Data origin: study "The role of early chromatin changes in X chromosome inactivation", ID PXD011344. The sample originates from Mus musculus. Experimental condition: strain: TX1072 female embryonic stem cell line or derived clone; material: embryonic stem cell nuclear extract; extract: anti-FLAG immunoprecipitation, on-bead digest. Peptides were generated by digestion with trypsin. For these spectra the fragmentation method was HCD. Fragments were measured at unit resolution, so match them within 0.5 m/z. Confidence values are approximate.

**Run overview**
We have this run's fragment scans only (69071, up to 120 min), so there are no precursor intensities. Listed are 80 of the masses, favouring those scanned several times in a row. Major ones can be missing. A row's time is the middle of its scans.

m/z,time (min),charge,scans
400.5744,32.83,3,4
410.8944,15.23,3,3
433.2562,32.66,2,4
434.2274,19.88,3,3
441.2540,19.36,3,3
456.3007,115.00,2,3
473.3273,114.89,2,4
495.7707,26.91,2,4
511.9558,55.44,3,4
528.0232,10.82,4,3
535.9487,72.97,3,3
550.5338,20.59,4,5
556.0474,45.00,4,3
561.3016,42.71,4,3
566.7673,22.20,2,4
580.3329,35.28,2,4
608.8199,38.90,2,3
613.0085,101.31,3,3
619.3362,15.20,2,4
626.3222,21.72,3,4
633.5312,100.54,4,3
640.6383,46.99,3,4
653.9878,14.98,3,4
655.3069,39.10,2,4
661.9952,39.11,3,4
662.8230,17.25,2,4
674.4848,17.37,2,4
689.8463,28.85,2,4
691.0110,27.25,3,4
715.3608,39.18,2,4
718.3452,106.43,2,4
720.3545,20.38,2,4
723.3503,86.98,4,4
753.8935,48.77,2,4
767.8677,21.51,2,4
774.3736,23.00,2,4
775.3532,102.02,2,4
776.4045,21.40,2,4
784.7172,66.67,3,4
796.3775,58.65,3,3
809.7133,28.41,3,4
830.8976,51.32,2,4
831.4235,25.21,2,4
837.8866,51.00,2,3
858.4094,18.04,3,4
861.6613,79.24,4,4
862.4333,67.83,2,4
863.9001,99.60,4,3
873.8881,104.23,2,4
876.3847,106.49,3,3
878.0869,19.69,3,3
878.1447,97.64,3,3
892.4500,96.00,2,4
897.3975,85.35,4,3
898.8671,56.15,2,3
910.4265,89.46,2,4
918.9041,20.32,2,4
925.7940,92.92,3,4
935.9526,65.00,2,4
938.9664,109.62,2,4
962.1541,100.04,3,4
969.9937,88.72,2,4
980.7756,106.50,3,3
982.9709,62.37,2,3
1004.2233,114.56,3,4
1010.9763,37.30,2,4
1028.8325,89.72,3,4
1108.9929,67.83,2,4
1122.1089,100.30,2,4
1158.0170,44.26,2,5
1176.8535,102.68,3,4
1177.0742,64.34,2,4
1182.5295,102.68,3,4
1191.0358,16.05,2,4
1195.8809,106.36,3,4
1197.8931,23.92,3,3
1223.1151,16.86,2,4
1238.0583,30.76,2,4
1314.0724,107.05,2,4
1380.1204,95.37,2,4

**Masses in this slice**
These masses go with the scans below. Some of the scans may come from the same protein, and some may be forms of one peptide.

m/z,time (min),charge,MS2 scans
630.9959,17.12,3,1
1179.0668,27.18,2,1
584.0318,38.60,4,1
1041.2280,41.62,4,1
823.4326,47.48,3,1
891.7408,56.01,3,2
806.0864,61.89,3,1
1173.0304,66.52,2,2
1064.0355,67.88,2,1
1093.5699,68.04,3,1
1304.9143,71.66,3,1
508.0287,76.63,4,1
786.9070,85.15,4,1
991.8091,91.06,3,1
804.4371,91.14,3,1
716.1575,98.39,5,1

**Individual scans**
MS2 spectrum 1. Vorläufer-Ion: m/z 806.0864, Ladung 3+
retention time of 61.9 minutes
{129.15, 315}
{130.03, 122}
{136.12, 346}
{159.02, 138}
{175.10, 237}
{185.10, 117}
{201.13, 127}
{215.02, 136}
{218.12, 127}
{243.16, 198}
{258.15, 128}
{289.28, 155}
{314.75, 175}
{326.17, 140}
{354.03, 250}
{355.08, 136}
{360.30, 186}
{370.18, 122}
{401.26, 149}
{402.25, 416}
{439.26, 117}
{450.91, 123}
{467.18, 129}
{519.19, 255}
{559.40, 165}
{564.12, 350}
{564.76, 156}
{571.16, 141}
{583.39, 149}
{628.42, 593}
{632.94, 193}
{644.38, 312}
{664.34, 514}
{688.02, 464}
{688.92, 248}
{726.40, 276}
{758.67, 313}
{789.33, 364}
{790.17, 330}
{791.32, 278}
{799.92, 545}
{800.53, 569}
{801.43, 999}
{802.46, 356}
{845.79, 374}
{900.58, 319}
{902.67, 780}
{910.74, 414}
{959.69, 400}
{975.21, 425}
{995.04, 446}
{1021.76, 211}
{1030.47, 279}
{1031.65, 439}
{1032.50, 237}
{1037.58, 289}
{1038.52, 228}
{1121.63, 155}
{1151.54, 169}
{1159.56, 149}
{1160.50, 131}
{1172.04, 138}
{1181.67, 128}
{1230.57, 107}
Matched peaks: no ion series assigned
Rank 1: no reliable match

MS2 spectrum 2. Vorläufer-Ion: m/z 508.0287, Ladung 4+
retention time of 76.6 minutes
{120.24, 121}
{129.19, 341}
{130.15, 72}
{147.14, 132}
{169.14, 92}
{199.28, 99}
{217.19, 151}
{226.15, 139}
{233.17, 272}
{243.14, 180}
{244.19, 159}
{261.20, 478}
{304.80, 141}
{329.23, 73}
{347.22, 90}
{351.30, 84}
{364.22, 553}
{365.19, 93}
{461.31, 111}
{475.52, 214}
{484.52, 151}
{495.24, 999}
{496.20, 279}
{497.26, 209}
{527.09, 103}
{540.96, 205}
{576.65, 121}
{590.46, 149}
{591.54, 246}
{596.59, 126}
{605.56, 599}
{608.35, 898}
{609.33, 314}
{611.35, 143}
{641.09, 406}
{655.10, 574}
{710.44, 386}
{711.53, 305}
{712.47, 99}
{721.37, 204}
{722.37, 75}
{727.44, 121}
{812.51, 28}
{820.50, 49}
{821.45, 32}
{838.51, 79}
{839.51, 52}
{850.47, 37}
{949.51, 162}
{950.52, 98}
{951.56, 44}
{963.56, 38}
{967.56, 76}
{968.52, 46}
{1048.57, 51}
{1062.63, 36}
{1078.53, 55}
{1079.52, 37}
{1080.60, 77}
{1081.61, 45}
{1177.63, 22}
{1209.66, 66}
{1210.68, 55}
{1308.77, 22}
Matched peaks: 129.19 [y1-H2O], 147.14 [y1], 233.17 [a2], 243.14 [b2-H2O or y2-H2O], 261.20 [y2 or b2], 304.80 [y5++], 347.22 [y3-NH3], 364.22 [y3], 365.19 [y3 iso1], 475.52 [y8++ or b8-H2O++], 484.52 [b8++], 495.24 [y4], 496.20 [y4 iso1], 540.96 [b9++], 596.59 [y10++ or b10-H2O++], 605.56 [b10++], 608.35 [y5], 609.33 [y5 iso1], 611.35 [b5], 655.10 [b11++], 710.44 [b6], 721.37 [y6], 722.37 [y6 iso1], 838.51 [b7], 839.51 [b7 iso1], 949.51 [y8], 950.52 [y8 iso1], 967.56 [b8], 968.52 [b8 iso1], 1062.63 [y9], 1080.60 [b9], 1081.61 [b9 iso1], 1209.66 [b10], 1210.68 [b10 iso1], 1308.77 [b11]
Rank 1: FLVHNVKELEVLLMCNK
Conf.: confident
Source protein: Large ribosomal subunit protein eL32 (Rpl32, P62911)

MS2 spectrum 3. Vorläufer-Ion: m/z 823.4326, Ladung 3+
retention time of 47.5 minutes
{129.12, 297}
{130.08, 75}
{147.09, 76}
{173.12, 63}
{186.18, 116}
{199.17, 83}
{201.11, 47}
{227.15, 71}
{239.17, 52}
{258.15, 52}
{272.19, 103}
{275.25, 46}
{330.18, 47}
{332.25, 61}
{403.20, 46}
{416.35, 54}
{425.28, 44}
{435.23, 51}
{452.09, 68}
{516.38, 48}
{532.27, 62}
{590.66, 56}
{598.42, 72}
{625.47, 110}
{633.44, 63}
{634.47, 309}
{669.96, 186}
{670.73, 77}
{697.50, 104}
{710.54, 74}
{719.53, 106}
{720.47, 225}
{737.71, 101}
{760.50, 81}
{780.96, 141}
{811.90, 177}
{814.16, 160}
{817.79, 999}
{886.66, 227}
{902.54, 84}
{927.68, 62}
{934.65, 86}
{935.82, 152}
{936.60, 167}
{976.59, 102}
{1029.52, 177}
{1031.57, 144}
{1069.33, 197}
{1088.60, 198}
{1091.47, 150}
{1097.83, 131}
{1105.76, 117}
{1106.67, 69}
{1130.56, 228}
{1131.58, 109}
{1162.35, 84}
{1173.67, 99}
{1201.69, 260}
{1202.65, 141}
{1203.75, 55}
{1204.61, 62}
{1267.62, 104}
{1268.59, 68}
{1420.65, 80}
Matched peaks: 129.12 [a1 or y1-H2O], 147.09 [y1], 275.25 [y2], 332.25 [y3], 416.35 [b7++], 435.23 [y4], 516.38 [b9++], 598.42 [y5], 625.47 [y11-H2O++], 634.47 [y11++], 669.96 [b12++], 697.50 [y6], 710.54 [y13-H2O++], 719.53 [y13++], 720.47 [b13++], 737.71 [y20+++], 760.50 [b6], 817.79 [precursor-H2O+++], 886.66 [b16++], 902.54 [b8], 935.82 [b17++], 1029.52 [y9], 1031.57 [b9], 1069.33 [b19++], 1088.60 [b10], 1097.83 [b20++], 1130.56 [y10], 1131.58 [y10 iso1], 1201.69 [b11], 1202.65 [b11 iso1], 1267.62 [y11], 1268.59 [y11 iso1], 1420.65 [y13-NH3]
Rank 1: RTELFIAAEGIHTGQFVYCGKK
Conf.: confident
Source protein: Large ribosomal subunit protein uL2 (Rpl8, P62918)

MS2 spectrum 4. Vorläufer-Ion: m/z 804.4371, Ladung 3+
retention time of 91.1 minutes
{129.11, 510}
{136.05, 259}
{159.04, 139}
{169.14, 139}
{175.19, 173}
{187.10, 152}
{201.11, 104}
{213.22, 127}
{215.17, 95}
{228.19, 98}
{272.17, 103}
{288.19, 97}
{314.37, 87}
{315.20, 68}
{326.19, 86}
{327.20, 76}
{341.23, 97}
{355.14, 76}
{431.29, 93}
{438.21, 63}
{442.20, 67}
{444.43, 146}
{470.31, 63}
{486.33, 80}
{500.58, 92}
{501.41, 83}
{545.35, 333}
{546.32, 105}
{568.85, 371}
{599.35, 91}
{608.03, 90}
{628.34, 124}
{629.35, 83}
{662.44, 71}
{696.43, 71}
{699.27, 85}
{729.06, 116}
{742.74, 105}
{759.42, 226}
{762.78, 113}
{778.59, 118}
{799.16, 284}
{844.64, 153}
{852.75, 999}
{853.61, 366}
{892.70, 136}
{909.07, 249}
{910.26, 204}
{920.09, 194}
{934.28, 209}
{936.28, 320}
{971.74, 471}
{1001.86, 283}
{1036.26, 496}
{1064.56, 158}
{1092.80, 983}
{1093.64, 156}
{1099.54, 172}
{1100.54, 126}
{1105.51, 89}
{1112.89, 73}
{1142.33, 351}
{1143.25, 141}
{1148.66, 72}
Matched peaks: 175.19 [y1], 228.19 [b2], 341.23 [b3], 431.29 [y4-NH3], 444.43 [y8++], 470.31 [b4], 486.33 [y13+++], 545.35 [y5], 546.32 [y5 iso1], 608.03 [y11++], 628.34 [b6], 696.43 [b13-H2O++], 729.06 [y13++ or y20+++], 762.78 [b14++], 778.59 [y14++], 892.70 [y16++], 934.28 [b17++], 936.28 [y17++], 971.74 [y18++], 1036.26 [y19++], 1092.80 [y20++], 1142.33 [y21++]
Rank 1: KVIEASDIVLEVLDARDPLGCR
Conf.: confident
Source protein: Guanine nucleotide-binding protein-like 3 (Gnl3, Q8CI11)

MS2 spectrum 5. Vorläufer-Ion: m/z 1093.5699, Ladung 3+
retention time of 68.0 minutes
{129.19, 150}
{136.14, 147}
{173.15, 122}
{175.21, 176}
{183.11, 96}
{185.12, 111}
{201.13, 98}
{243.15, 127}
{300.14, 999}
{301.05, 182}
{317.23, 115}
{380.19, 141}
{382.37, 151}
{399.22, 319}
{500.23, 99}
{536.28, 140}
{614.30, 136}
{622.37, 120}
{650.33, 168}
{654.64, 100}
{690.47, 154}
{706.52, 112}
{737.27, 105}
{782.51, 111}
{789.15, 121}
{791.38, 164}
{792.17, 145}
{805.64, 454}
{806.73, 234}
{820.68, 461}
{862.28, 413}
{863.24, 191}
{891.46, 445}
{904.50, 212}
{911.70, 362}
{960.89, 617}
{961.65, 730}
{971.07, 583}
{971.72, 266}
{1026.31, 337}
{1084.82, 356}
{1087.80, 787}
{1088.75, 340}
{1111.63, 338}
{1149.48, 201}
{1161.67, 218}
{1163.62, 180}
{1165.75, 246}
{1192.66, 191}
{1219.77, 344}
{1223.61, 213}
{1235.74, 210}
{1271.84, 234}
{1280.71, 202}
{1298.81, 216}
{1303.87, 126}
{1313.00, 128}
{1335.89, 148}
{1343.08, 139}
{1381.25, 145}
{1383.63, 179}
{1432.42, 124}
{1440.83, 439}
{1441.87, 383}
Matched peaks: no ion series assigned
Rank 1: unassigned

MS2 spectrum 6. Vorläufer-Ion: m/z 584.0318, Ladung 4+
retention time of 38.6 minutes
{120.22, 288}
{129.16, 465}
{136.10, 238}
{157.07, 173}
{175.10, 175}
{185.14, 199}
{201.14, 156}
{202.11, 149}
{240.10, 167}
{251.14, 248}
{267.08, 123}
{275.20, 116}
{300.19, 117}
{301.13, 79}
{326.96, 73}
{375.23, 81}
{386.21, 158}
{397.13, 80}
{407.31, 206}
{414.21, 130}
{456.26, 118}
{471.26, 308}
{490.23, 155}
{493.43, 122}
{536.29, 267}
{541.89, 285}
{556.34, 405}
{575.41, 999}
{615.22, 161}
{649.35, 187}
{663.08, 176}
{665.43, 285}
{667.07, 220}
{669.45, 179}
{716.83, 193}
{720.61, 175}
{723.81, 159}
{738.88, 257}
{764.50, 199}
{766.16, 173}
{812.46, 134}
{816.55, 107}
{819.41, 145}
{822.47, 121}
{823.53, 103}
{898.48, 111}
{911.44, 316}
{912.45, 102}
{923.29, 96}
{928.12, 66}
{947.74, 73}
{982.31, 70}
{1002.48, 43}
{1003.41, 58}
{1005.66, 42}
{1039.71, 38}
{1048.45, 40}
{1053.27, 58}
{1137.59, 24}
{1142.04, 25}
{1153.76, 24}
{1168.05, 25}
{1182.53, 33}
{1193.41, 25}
Matched peaks: no ion series assigned
Rank 1: none found

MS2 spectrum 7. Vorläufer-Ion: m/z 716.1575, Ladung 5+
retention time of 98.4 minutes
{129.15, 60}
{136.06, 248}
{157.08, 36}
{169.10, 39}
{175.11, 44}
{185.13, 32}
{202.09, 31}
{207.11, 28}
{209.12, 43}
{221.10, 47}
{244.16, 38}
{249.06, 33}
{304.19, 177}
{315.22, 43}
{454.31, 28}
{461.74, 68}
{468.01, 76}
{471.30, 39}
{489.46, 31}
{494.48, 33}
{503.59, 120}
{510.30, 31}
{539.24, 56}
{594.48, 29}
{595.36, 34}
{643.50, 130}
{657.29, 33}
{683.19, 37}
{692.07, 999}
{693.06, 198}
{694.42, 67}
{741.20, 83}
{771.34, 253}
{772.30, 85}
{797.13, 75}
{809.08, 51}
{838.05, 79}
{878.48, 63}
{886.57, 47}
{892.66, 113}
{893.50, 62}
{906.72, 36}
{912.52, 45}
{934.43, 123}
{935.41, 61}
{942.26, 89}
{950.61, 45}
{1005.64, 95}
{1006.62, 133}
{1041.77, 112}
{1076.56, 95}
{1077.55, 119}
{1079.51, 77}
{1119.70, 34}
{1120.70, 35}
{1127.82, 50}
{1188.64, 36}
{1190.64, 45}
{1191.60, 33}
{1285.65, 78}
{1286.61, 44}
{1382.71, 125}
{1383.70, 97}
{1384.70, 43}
Matched peaks: 136.06 [immonium Y], 175.11 [y1], 209.12 [b2], 304.19 [y2], 503.59 [b9++], 510.30 [b5], 643.50 [y10++], 657.29 [b6], 692.07 [y11++], 694.42 [y5], 771.34 [b7], 772.30 [b7 iso1], 892.66 [b17++], 912.52 [y7], 934.43 [b8], 935.41 [b8 iso1], 942.26 [b18++], 1041.77 [b20++], 1076.56 [b10], 1188.64 [y9], 1285.65 [y10], 1382.71 [y11], 1383.70 [y11 iso1]
Rank 1: AHVDSFNYAALEGLSHAVQAIPPFEFAFKDER
Conf.: confident
Source protein: DNA-directed RNA polymerase I subunit RPA2 (Polr1b, P70700)

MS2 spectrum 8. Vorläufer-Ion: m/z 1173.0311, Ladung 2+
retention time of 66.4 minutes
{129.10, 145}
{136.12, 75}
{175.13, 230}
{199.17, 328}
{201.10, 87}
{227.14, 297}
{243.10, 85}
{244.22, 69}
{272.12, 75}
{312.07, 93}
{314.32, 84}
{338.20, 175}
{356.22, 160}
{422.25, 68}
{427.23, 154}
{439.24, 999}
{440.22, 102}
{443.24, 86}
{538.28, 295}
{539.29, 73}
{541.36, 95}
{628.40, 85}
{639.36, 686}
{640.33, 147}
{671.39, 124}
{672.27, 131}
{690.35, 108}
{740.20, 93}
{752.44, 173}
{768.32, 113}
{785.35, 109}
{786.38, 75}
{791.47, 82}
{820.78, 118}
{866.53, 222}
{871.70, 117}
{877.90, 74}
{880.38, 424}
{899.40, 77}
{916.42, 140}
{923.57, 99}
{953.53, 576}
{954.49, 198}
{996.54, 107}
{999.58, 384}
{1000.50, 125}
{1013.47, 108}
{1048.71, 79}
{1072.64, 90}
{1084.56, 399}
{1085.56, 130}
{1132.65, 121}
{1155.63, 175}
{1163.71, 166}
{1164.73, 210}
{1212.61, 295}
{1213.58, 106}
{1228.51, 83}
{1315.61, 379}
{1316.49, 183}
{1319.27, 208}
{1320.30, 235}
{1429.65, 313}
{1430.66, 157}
Matched peaks: 136.12 [immonium Y], 175.13 [y1], 199.17 [a2], 227.14 [b2], 338.20 [y2 or b3-H2O], 356.22 [b3], 422.25 [y3-NH3], 427.23 [b4], 439.24 [y3], 440.22 [y3 iso1], 538.28 [y4 or b5-H2O], 639.36 [y5], 640.33 [y5 iso1], 671.39 [b6], 752.44 [y6], 768.32 [b7-NH3], 785.35 [b7], 866.53 [y7], 899.40 [b8-NH3], 916.42 [b8], 953.53 [y8], 954.49 [y8 iso1], 1013.47 [b9-NH3], 1084.56 [y9], 1085.56 [y9 iso1], 1212.61 [y10], 1213.58 [y10 iso1], 1315.61 [y11], 1316.49 [y11 iso1], 1429.65 [y12], 1430.66 [y12 iso1]
Rank 1: LIEAEDNMNCQMSNITVTYR
Conf.: confident
Source protein: Small nuclear ribonucleoprotein Sm D3 (Snrpd3, P62320)

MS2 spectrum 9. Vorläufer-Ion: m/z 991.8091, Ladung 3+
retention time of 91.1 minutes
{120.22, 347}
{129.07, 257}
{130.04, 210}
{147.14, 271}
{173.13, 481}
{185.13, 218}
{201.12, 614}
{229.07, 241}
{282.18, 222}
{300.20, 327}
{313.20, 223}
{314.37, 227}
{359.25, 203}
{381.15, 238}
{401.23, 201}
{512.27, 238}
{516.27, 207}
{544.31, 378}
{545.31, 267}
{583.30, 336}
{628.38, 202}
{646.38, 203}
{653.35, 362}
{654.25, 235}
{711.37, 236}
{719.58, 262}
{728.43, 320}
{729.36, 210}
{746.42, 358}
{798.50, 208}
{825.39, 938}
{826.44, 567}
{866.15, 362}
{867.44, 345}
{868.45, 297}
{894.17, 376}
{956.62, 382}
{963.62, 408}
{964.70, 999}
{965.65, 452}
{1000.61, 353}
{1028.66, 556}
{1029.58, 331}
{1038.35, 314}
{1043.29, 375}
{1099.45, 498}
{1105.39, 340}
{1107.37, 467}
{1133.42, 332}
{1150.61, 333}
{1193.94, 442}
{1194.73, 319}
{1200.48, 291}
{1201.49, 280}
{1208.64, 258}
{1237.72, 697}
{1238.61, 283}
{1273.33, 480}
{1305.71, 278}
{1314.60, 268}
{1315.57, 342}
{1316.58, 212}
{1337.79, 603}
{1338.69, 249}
Matched peaks: no ion series assigned
Rank 1: unassigned

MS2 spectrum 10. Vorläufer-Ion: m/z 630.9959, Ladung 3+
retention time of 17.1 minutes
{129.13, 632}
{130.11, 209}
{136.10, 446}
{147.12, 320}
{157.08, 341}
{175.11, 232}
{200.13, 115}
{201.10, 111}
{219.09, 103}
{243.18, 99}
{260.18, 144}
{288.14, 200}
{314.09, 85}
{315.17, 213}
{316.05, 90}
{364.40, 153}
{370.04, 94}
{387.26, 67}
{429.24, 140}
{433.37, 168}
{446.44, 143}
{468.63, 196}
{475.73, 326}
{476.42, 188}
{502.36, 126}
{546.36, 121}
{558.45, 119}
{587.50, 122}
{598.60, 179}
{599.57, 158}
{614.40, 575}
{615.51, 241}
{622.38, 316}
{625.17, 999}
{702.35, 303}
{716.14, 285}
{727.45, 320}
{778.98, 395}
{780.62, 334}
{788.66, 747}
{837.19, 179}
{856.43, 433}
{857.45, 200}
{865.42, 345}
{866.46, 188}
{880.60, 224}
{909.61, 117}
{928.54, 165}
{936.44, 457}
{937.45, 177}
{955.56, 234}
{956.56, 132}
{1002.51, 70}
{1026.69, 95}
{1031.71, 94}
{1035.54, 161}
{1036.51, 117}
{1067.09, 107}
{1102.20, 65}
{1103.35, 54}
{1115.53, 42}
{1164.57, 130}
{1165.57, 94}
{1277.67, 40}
Matched peaks: 129.13 [y1-H2O], 136.10 [immonium Y], 147.12 [y1], 200.13 [y2-H2O], 243.18 [b4++], 315.17 [y3], 364.40 [y7++], 429.24 [y4], 433.37 [b7++], 468.63 [b8++], 614.40 [y6], 615.51 [y6 iso1], 625.17 [precursor-H2O+++], 702.35 [b6], 727.45 [y7], 788.66 [b14++], 856.43 [y8], 857.45 [y8 iso1], 865.42 [b7], 866.46 [b7 iso1], 936.44 [b8], 937.45 [b8 iso1], 955.56 [y9], 956.56 [y9 iso1], 1026.69 [y10], 1035.54 [b9], 1036.51 [b9 iso1], 1164.57 [b10], 1165.57 [b10 iso1], 1277.67 [b11]
Rank 1: KLENCNYAVELGKNPAK
Conf.: confident
Source protein: Plastin-3 (Pls3, Q99K51)

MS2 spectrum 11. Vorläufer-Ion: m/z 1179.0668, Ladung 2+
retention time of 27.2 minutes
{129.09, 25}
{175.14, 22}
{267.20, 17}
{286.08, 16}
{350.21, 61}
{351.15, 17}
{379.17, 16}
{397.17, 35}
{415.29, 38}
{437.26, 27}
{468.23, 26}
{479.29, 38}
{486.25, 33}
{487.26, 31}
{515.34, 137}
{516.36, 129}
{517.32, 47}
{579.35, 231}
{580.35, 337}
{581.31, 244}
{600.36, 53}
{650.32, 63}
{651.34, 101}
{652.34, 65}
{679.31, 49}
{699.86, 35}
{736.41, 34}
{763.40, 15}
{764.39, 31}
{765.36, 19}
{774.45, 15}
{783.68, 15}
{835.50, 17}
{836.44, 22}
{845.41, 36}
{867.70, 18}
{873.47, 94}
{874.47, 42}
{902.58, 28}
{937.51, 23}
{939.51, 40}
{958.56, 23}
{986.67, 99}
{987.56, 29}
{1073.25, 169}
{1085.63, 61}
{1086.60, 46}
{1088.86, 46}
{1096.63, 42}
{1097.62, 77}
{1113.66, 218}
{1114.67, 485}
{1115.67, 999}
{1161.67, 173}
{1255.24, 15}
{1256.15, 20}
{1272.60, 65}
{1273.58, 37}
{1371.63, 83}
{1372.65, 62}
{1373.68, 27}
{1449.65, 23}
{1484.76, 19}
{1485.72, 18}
Matched peaks: 175.14 [y1], 350.21 [b3], 351.15 [b3 iso1], 437.26 [y3], 479.29 [b4], 651.34 [a6], 679.31 [b6], 736.41 [b7], 845.41 [a8], 873.47 [b8], 874.47 [b8 iso1], 939.51 [y8], 958.56 [a9], 986.67 [b9], 987.56 [b9 iso1], 1073.25 [y19++], 1085.63 [b10], 1086.60 [b10 iso1], 1272.60 [y11], 1273.58 [y11 iso1], 1371.63 [y12], 1372.65 [y12 iso1], 1484.76 [y13], 1485.72 [y13 iso1]
Rank 1: VLHEAEGHIVTCETNTGEVYR
Conf.: fairly confident
Source protein: Small nuclear ribonucleoprotein Sm D3 (Snrpd3, P62320)

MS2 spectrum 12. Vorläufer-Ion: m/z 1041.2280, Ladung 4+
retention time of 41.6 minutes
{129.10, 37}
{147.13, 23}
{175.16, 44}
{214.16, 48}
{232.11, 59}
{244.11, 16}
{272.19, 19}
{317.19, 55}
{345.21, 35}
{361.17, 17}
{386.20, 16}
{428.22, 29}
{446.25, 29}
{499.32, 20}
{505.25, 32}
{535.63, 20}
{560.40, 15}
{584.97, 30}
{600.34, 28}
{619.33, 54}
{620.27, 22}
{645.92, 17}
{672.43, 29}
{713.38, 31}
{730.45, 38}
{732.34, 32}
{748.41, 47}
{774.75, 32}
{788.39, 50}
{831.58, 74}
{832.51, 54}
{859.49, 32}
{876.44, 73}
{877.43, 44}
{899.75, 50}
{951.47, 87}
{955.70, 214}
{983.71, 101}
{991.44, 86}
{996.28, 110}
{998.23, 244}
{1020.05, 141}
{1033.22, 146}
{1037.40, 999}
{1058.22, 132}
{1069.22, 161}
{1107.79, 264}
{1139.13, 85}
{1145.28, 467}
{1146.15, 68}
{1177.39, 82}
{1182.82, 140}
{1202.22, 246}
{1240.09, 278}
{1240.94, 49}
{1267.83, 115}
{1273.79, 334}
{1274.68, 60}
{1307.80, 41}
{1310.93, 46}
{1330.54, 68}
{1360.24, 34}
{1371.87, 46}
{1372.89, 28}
Matched peaks: 147.13 [a2], 214.16 [b3-H2O], 232.11 [b3], 317.19 [a4], 345.21 [b4], 361.17 [y3], 428.22 [b5-H2O], 446.25 [b5], 505.25 [y5], 600.34 [b7-NH3], 619.33 [y6], 620.27 [y6 iso1], 730.45 [b8], 748.41 [y7], 876.44 [y8], 877.43 [y8 iso1], 991.44 [y9], 996.28 [b27+++], 1058.22 [b29+++], 1139.13 [b31+++ or y30-H2O+++], 1145.28 [y30+++], 1177.39 [y11], 1182.82 [y31+++], 1307.80 [b24++], 1330.54 [b13], 1360.24 [y24++], 1371.87 [b25++]
Rank 1: SSGLTNGILDEKDIVEESPRQTEDKQDADDQENGSGER
Conf.: confident
Source protein: Guanine nucleotide-binding protein-like 3 (Gnl3, Q8CI11)

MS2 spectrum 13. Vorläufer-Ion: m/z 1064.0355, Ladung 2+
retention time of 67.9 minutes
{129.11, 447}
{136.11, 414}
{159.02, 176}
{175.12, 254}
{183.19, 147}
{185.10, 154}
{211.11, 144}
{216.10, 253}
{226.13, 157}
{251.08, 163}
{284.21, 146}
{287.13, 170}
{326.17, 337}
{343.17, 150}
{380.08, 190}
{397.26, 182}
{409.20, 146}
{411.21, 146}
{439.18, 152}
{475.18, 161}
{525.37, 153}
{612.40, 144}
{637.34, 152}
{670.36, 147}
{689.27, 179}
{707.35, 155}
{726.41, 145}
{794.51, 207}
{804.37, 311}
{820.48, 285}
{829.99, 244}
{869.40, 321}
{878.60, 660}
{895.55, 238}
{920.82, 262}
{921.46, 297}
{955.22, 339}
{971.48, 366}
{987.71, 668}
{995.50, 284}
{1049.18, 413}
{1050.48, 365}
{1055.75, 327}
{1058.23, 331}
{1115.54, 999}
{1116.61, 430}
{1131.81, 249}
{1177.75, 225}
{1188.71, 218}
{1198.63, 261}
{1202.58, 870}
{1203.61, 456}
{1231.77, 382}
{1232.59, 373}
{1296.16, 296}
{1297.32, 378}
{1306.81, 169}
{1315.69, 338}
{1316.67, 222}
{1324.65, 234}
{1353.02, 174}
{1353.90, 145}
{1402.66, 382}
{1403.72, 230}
Matched peaks: 175.12 [y1], 216.10 [b2], 287.13 [b3], 326.17 [y3-NH3], 343.17 [y3], 612.40 [b6], 707.35 [b7-H2O], 794.51 [b8-H2O], 804.37 [y8], 921.46 [y18++], 995.50 [b10-NH3], 1115.54 [y11], 1116.61 [y11 iso1], 1202.58 [y12], 1203.61 [y12 iso1], 1315.69 [y13], 1316.67 [y13 iso1], 1402.66 [y14], 1403.72 [y14 iso1]
Rank 1: SQAPLDLSLSPDVSSEASPAR
Conf.: confident
Source protein: Pecanex-like protein 3 (Pcnx3, Q8VI59)

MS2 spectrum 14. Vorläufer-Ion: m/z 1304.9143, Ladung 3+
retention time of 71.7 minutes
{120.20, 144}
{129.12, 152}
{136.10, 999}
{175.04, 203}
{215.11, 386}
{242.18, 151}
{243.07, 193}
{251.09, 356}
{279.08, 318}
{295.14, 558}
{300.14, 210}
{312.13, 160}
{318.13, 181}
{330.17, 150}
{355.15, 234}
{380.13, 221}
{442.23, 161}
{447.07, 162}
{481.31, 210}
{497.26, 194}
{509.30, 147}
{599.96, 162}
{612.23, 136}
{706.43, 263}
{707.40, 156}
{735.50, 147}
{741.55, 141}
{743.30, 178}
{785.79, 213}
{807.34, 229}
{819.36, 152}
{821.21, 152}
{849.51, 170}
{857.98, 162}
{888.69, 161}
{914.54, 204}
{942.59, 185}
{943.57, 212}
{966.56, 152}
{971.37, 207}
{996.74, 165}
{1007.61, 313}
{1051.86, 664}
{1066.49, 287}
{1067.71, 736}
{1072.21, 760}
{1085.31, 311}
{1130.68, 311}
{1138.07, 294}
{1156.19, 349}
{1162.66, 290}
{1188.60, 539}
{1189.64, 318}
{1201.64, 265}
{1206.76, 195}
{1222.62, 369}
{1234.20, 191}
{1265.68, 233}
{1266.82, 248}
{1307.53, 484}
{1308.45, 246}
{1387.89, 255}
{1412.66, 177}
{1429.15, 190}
Matched peaks: 120.20 [immonium F], 136.10 [immonium Y], 215.11 [a2], 243.07 [b2], 295.14 [y2], 312.13 [b3-H2O], 330.17 [b3], 612.23 [y5], 743.30 [a7 or b15++], 943.57 [b9], 1051.86 [b30+++]
Rank 1: ELSPEQSTAGKPSDGSSALDRASQEDETYDFTTDYI isolated at M+2
Conf.: tentative
Source protein: Guanine nucleotide-binding protein-like 3 (Gnl3, Q8CI11), if the peptide is right

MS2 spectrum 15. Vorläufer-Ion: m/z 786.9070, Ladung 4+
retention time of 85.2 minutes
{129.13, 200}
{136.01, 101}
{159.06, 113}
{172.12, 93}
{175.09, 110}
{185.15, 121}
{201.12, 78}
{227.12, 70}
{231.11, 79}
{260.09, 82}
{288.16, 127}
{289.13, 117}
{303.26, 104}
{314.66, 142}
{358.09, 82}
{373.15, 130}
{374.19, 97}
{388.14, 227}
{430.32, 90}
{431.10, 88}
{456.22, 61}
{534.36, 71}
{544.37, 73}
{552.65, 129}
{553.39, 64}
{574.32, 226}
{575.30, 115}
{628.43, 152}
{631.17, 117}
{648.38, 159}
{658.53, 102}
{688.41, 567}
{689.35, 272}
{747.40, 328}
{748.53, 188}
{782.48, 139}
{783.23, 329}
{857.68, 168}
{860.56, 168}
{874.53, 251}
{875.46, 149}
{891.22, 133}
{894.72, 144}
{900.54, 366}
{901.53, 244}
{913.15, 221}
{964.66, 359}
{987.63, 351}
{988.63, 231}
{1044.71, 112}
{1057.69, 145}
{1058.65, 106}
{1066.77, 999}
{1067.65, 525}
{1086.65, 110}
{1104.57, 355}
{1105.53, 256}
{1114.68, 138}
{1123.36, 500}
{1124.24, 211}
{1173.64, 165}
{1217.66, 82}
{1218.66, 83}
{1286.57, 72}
Matched peaks: 129.13 [a1], 136.01 [immonium Y], 159.06 [immonium W], 175.09 [y1], 303.26 [b2-NH3], 388.14 [y3], 534.36 [b4], 574.32 [y4], 575.30 [y4 iso1], 648.38 [b5], 688.41 [y5], 689.35 [y5 iso1], 747.40 [b6], 748.53 [b6 iso1], 782.48 [precursor-H2O++++], 860.56 [b7], 894.72 [b16++], 900.54 [y7], 901.53 [y7 iso1], 964.66 [y17++], 1057.69 [b19-H2O++], 1066.77 [b19++], 1086.65 [b9-H2O], 1104.57 [b9], 1105.53 [b9 iso1], 1123.36 [b20++], 1217.66 [b10], 1286.57 [b23++]
Rank 1: RYTLNVLEDLGEGQKANDDIIVNWVNR
Conf.: confident
Source protein: Plastin-3 (Pls3, Q99K51)

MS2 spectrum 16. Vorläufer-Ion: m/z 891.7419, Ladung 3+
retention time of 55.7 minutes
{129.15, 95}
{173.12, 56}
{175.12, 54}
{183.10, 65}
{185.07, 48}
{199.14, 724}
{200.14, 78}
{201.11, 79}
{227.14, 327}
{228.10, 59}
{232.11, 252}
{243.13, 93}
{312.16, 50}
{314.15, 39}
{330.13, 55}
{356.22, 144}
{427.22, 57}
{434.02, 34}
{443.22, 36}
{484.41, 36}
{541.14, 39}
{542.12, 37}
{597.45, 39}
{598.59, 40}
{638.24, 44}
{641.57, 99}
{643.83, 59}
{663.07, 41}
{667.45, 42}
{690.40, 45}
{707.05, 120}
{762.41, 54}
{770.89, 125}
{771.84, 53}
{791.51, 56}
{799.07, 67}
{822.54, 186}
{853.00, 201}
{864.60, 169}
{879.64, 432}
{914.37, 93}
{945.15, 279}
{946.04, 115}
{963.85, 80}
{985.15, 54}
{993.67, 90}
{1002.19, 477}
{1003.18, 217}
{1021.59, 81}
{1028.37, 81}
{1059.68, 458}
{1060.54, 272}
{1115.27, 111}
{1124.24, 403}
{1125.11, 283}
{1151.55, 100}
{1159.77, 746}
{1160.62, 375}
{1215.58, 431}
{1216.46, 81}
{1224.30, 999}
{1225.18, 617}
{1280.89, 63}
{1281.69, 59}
Relative to scan 8, this peptide measures about 328.16 Da heavier. The peaks in common include scan 8's b2, b3, b4 and y1.
Matched peaks: 175.12 [y1], 199.14 [a2], 227.14 [b2], 232.11 [y2], 330.13 [y3-NH3], 356.22 [b3], 427.22 [b4], 484.41 [y8++], 641.57 [y11++], 707.05 [y12++], 770.89 [y13++], 822.54 [y14++], 879.64 [y15++], 945.15 [y16++ or b17-H2O++], 1002.19 [y17++], 1059.68 [y18++], 1124.24 [y19++], 1159.77 [y20++], 1224.30 [y21++]
Rank 1: LIEAEDNMNCQMSNITVTYRDGR
Conf.: confident
Source protein: Small nuclear ribonucleoprotein Sm D3 (Snrpd3, P62320)

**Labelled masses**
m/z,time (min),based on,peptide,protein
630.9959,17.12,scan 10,KLENCNYAVELGKNPAK,Pls3
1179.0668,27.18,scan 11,VLHEAEGHIVTCETNTGEVYR,Snrpd3
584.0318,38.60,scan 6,not assigned,-
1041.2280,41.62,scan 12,SSGLTNGILDEKDIVEESPRQTEDKQDADDQENGSGER,Gnl3
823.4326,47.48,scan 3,RTELFIAAEGIHTGQFVYCGKK,Rpl8
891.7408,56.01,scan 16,LIEAEDNMNCQMSNITVTYRDGR,Snrpd3
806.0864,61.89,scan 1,not assigned,-
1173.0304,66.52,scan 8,LIEAEDNMNCQMSNITVTYR,Snrpd3
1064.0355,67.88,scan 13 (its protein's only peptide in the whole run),SQAPLDLSLSPDVSSEASPAR,Pcnx3 (rests on one peptide)
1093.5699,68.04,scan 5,not assigned,-
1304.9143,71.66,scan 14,ELSPEQSTAGKPSDGSSALDRASQEDETYDFTTDYI isolated at M+2 (uncertain),"Gnl3, if the peptide is right"
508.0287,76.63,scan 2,FLVHNVKELEVLLMCNK,Rpl32
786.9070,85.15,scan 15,RYTLNVLEDLGEGQKANDDIIVNWVNR,Pls3
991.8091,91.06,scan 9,not assigned,-
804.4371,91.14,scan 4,KVIEASDIVLEVLDARDPLGCR,Gnl3
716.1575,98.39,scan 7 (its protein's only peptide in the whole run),AHVDSFNYAALEGLSHAVQAIPPFEFAFKDER,Polr1b (rests on one peptide)

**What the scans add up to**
- Scans 4 and 12: 2 peptides of Guanine nucleotide-binding protein-like 3 (Gnl3, Q8CI11). These scans cover residues 134-155 and 451-488 of its 538 residues. Scan 14 may belong here too.
- Scans 8, 11 and 16: 3 peptides of Small nuclear ribonucleoprotein Sm D3 (Snrpd3, P62320). These scans cover residues 9-29 and 32-54 of its 126 residues.
- Scans 10 and 15: 2 peptides of Plastin-3 (Pls3, Q99K51). These scans cover residues 459-475 and 504-530 of its 630 residues.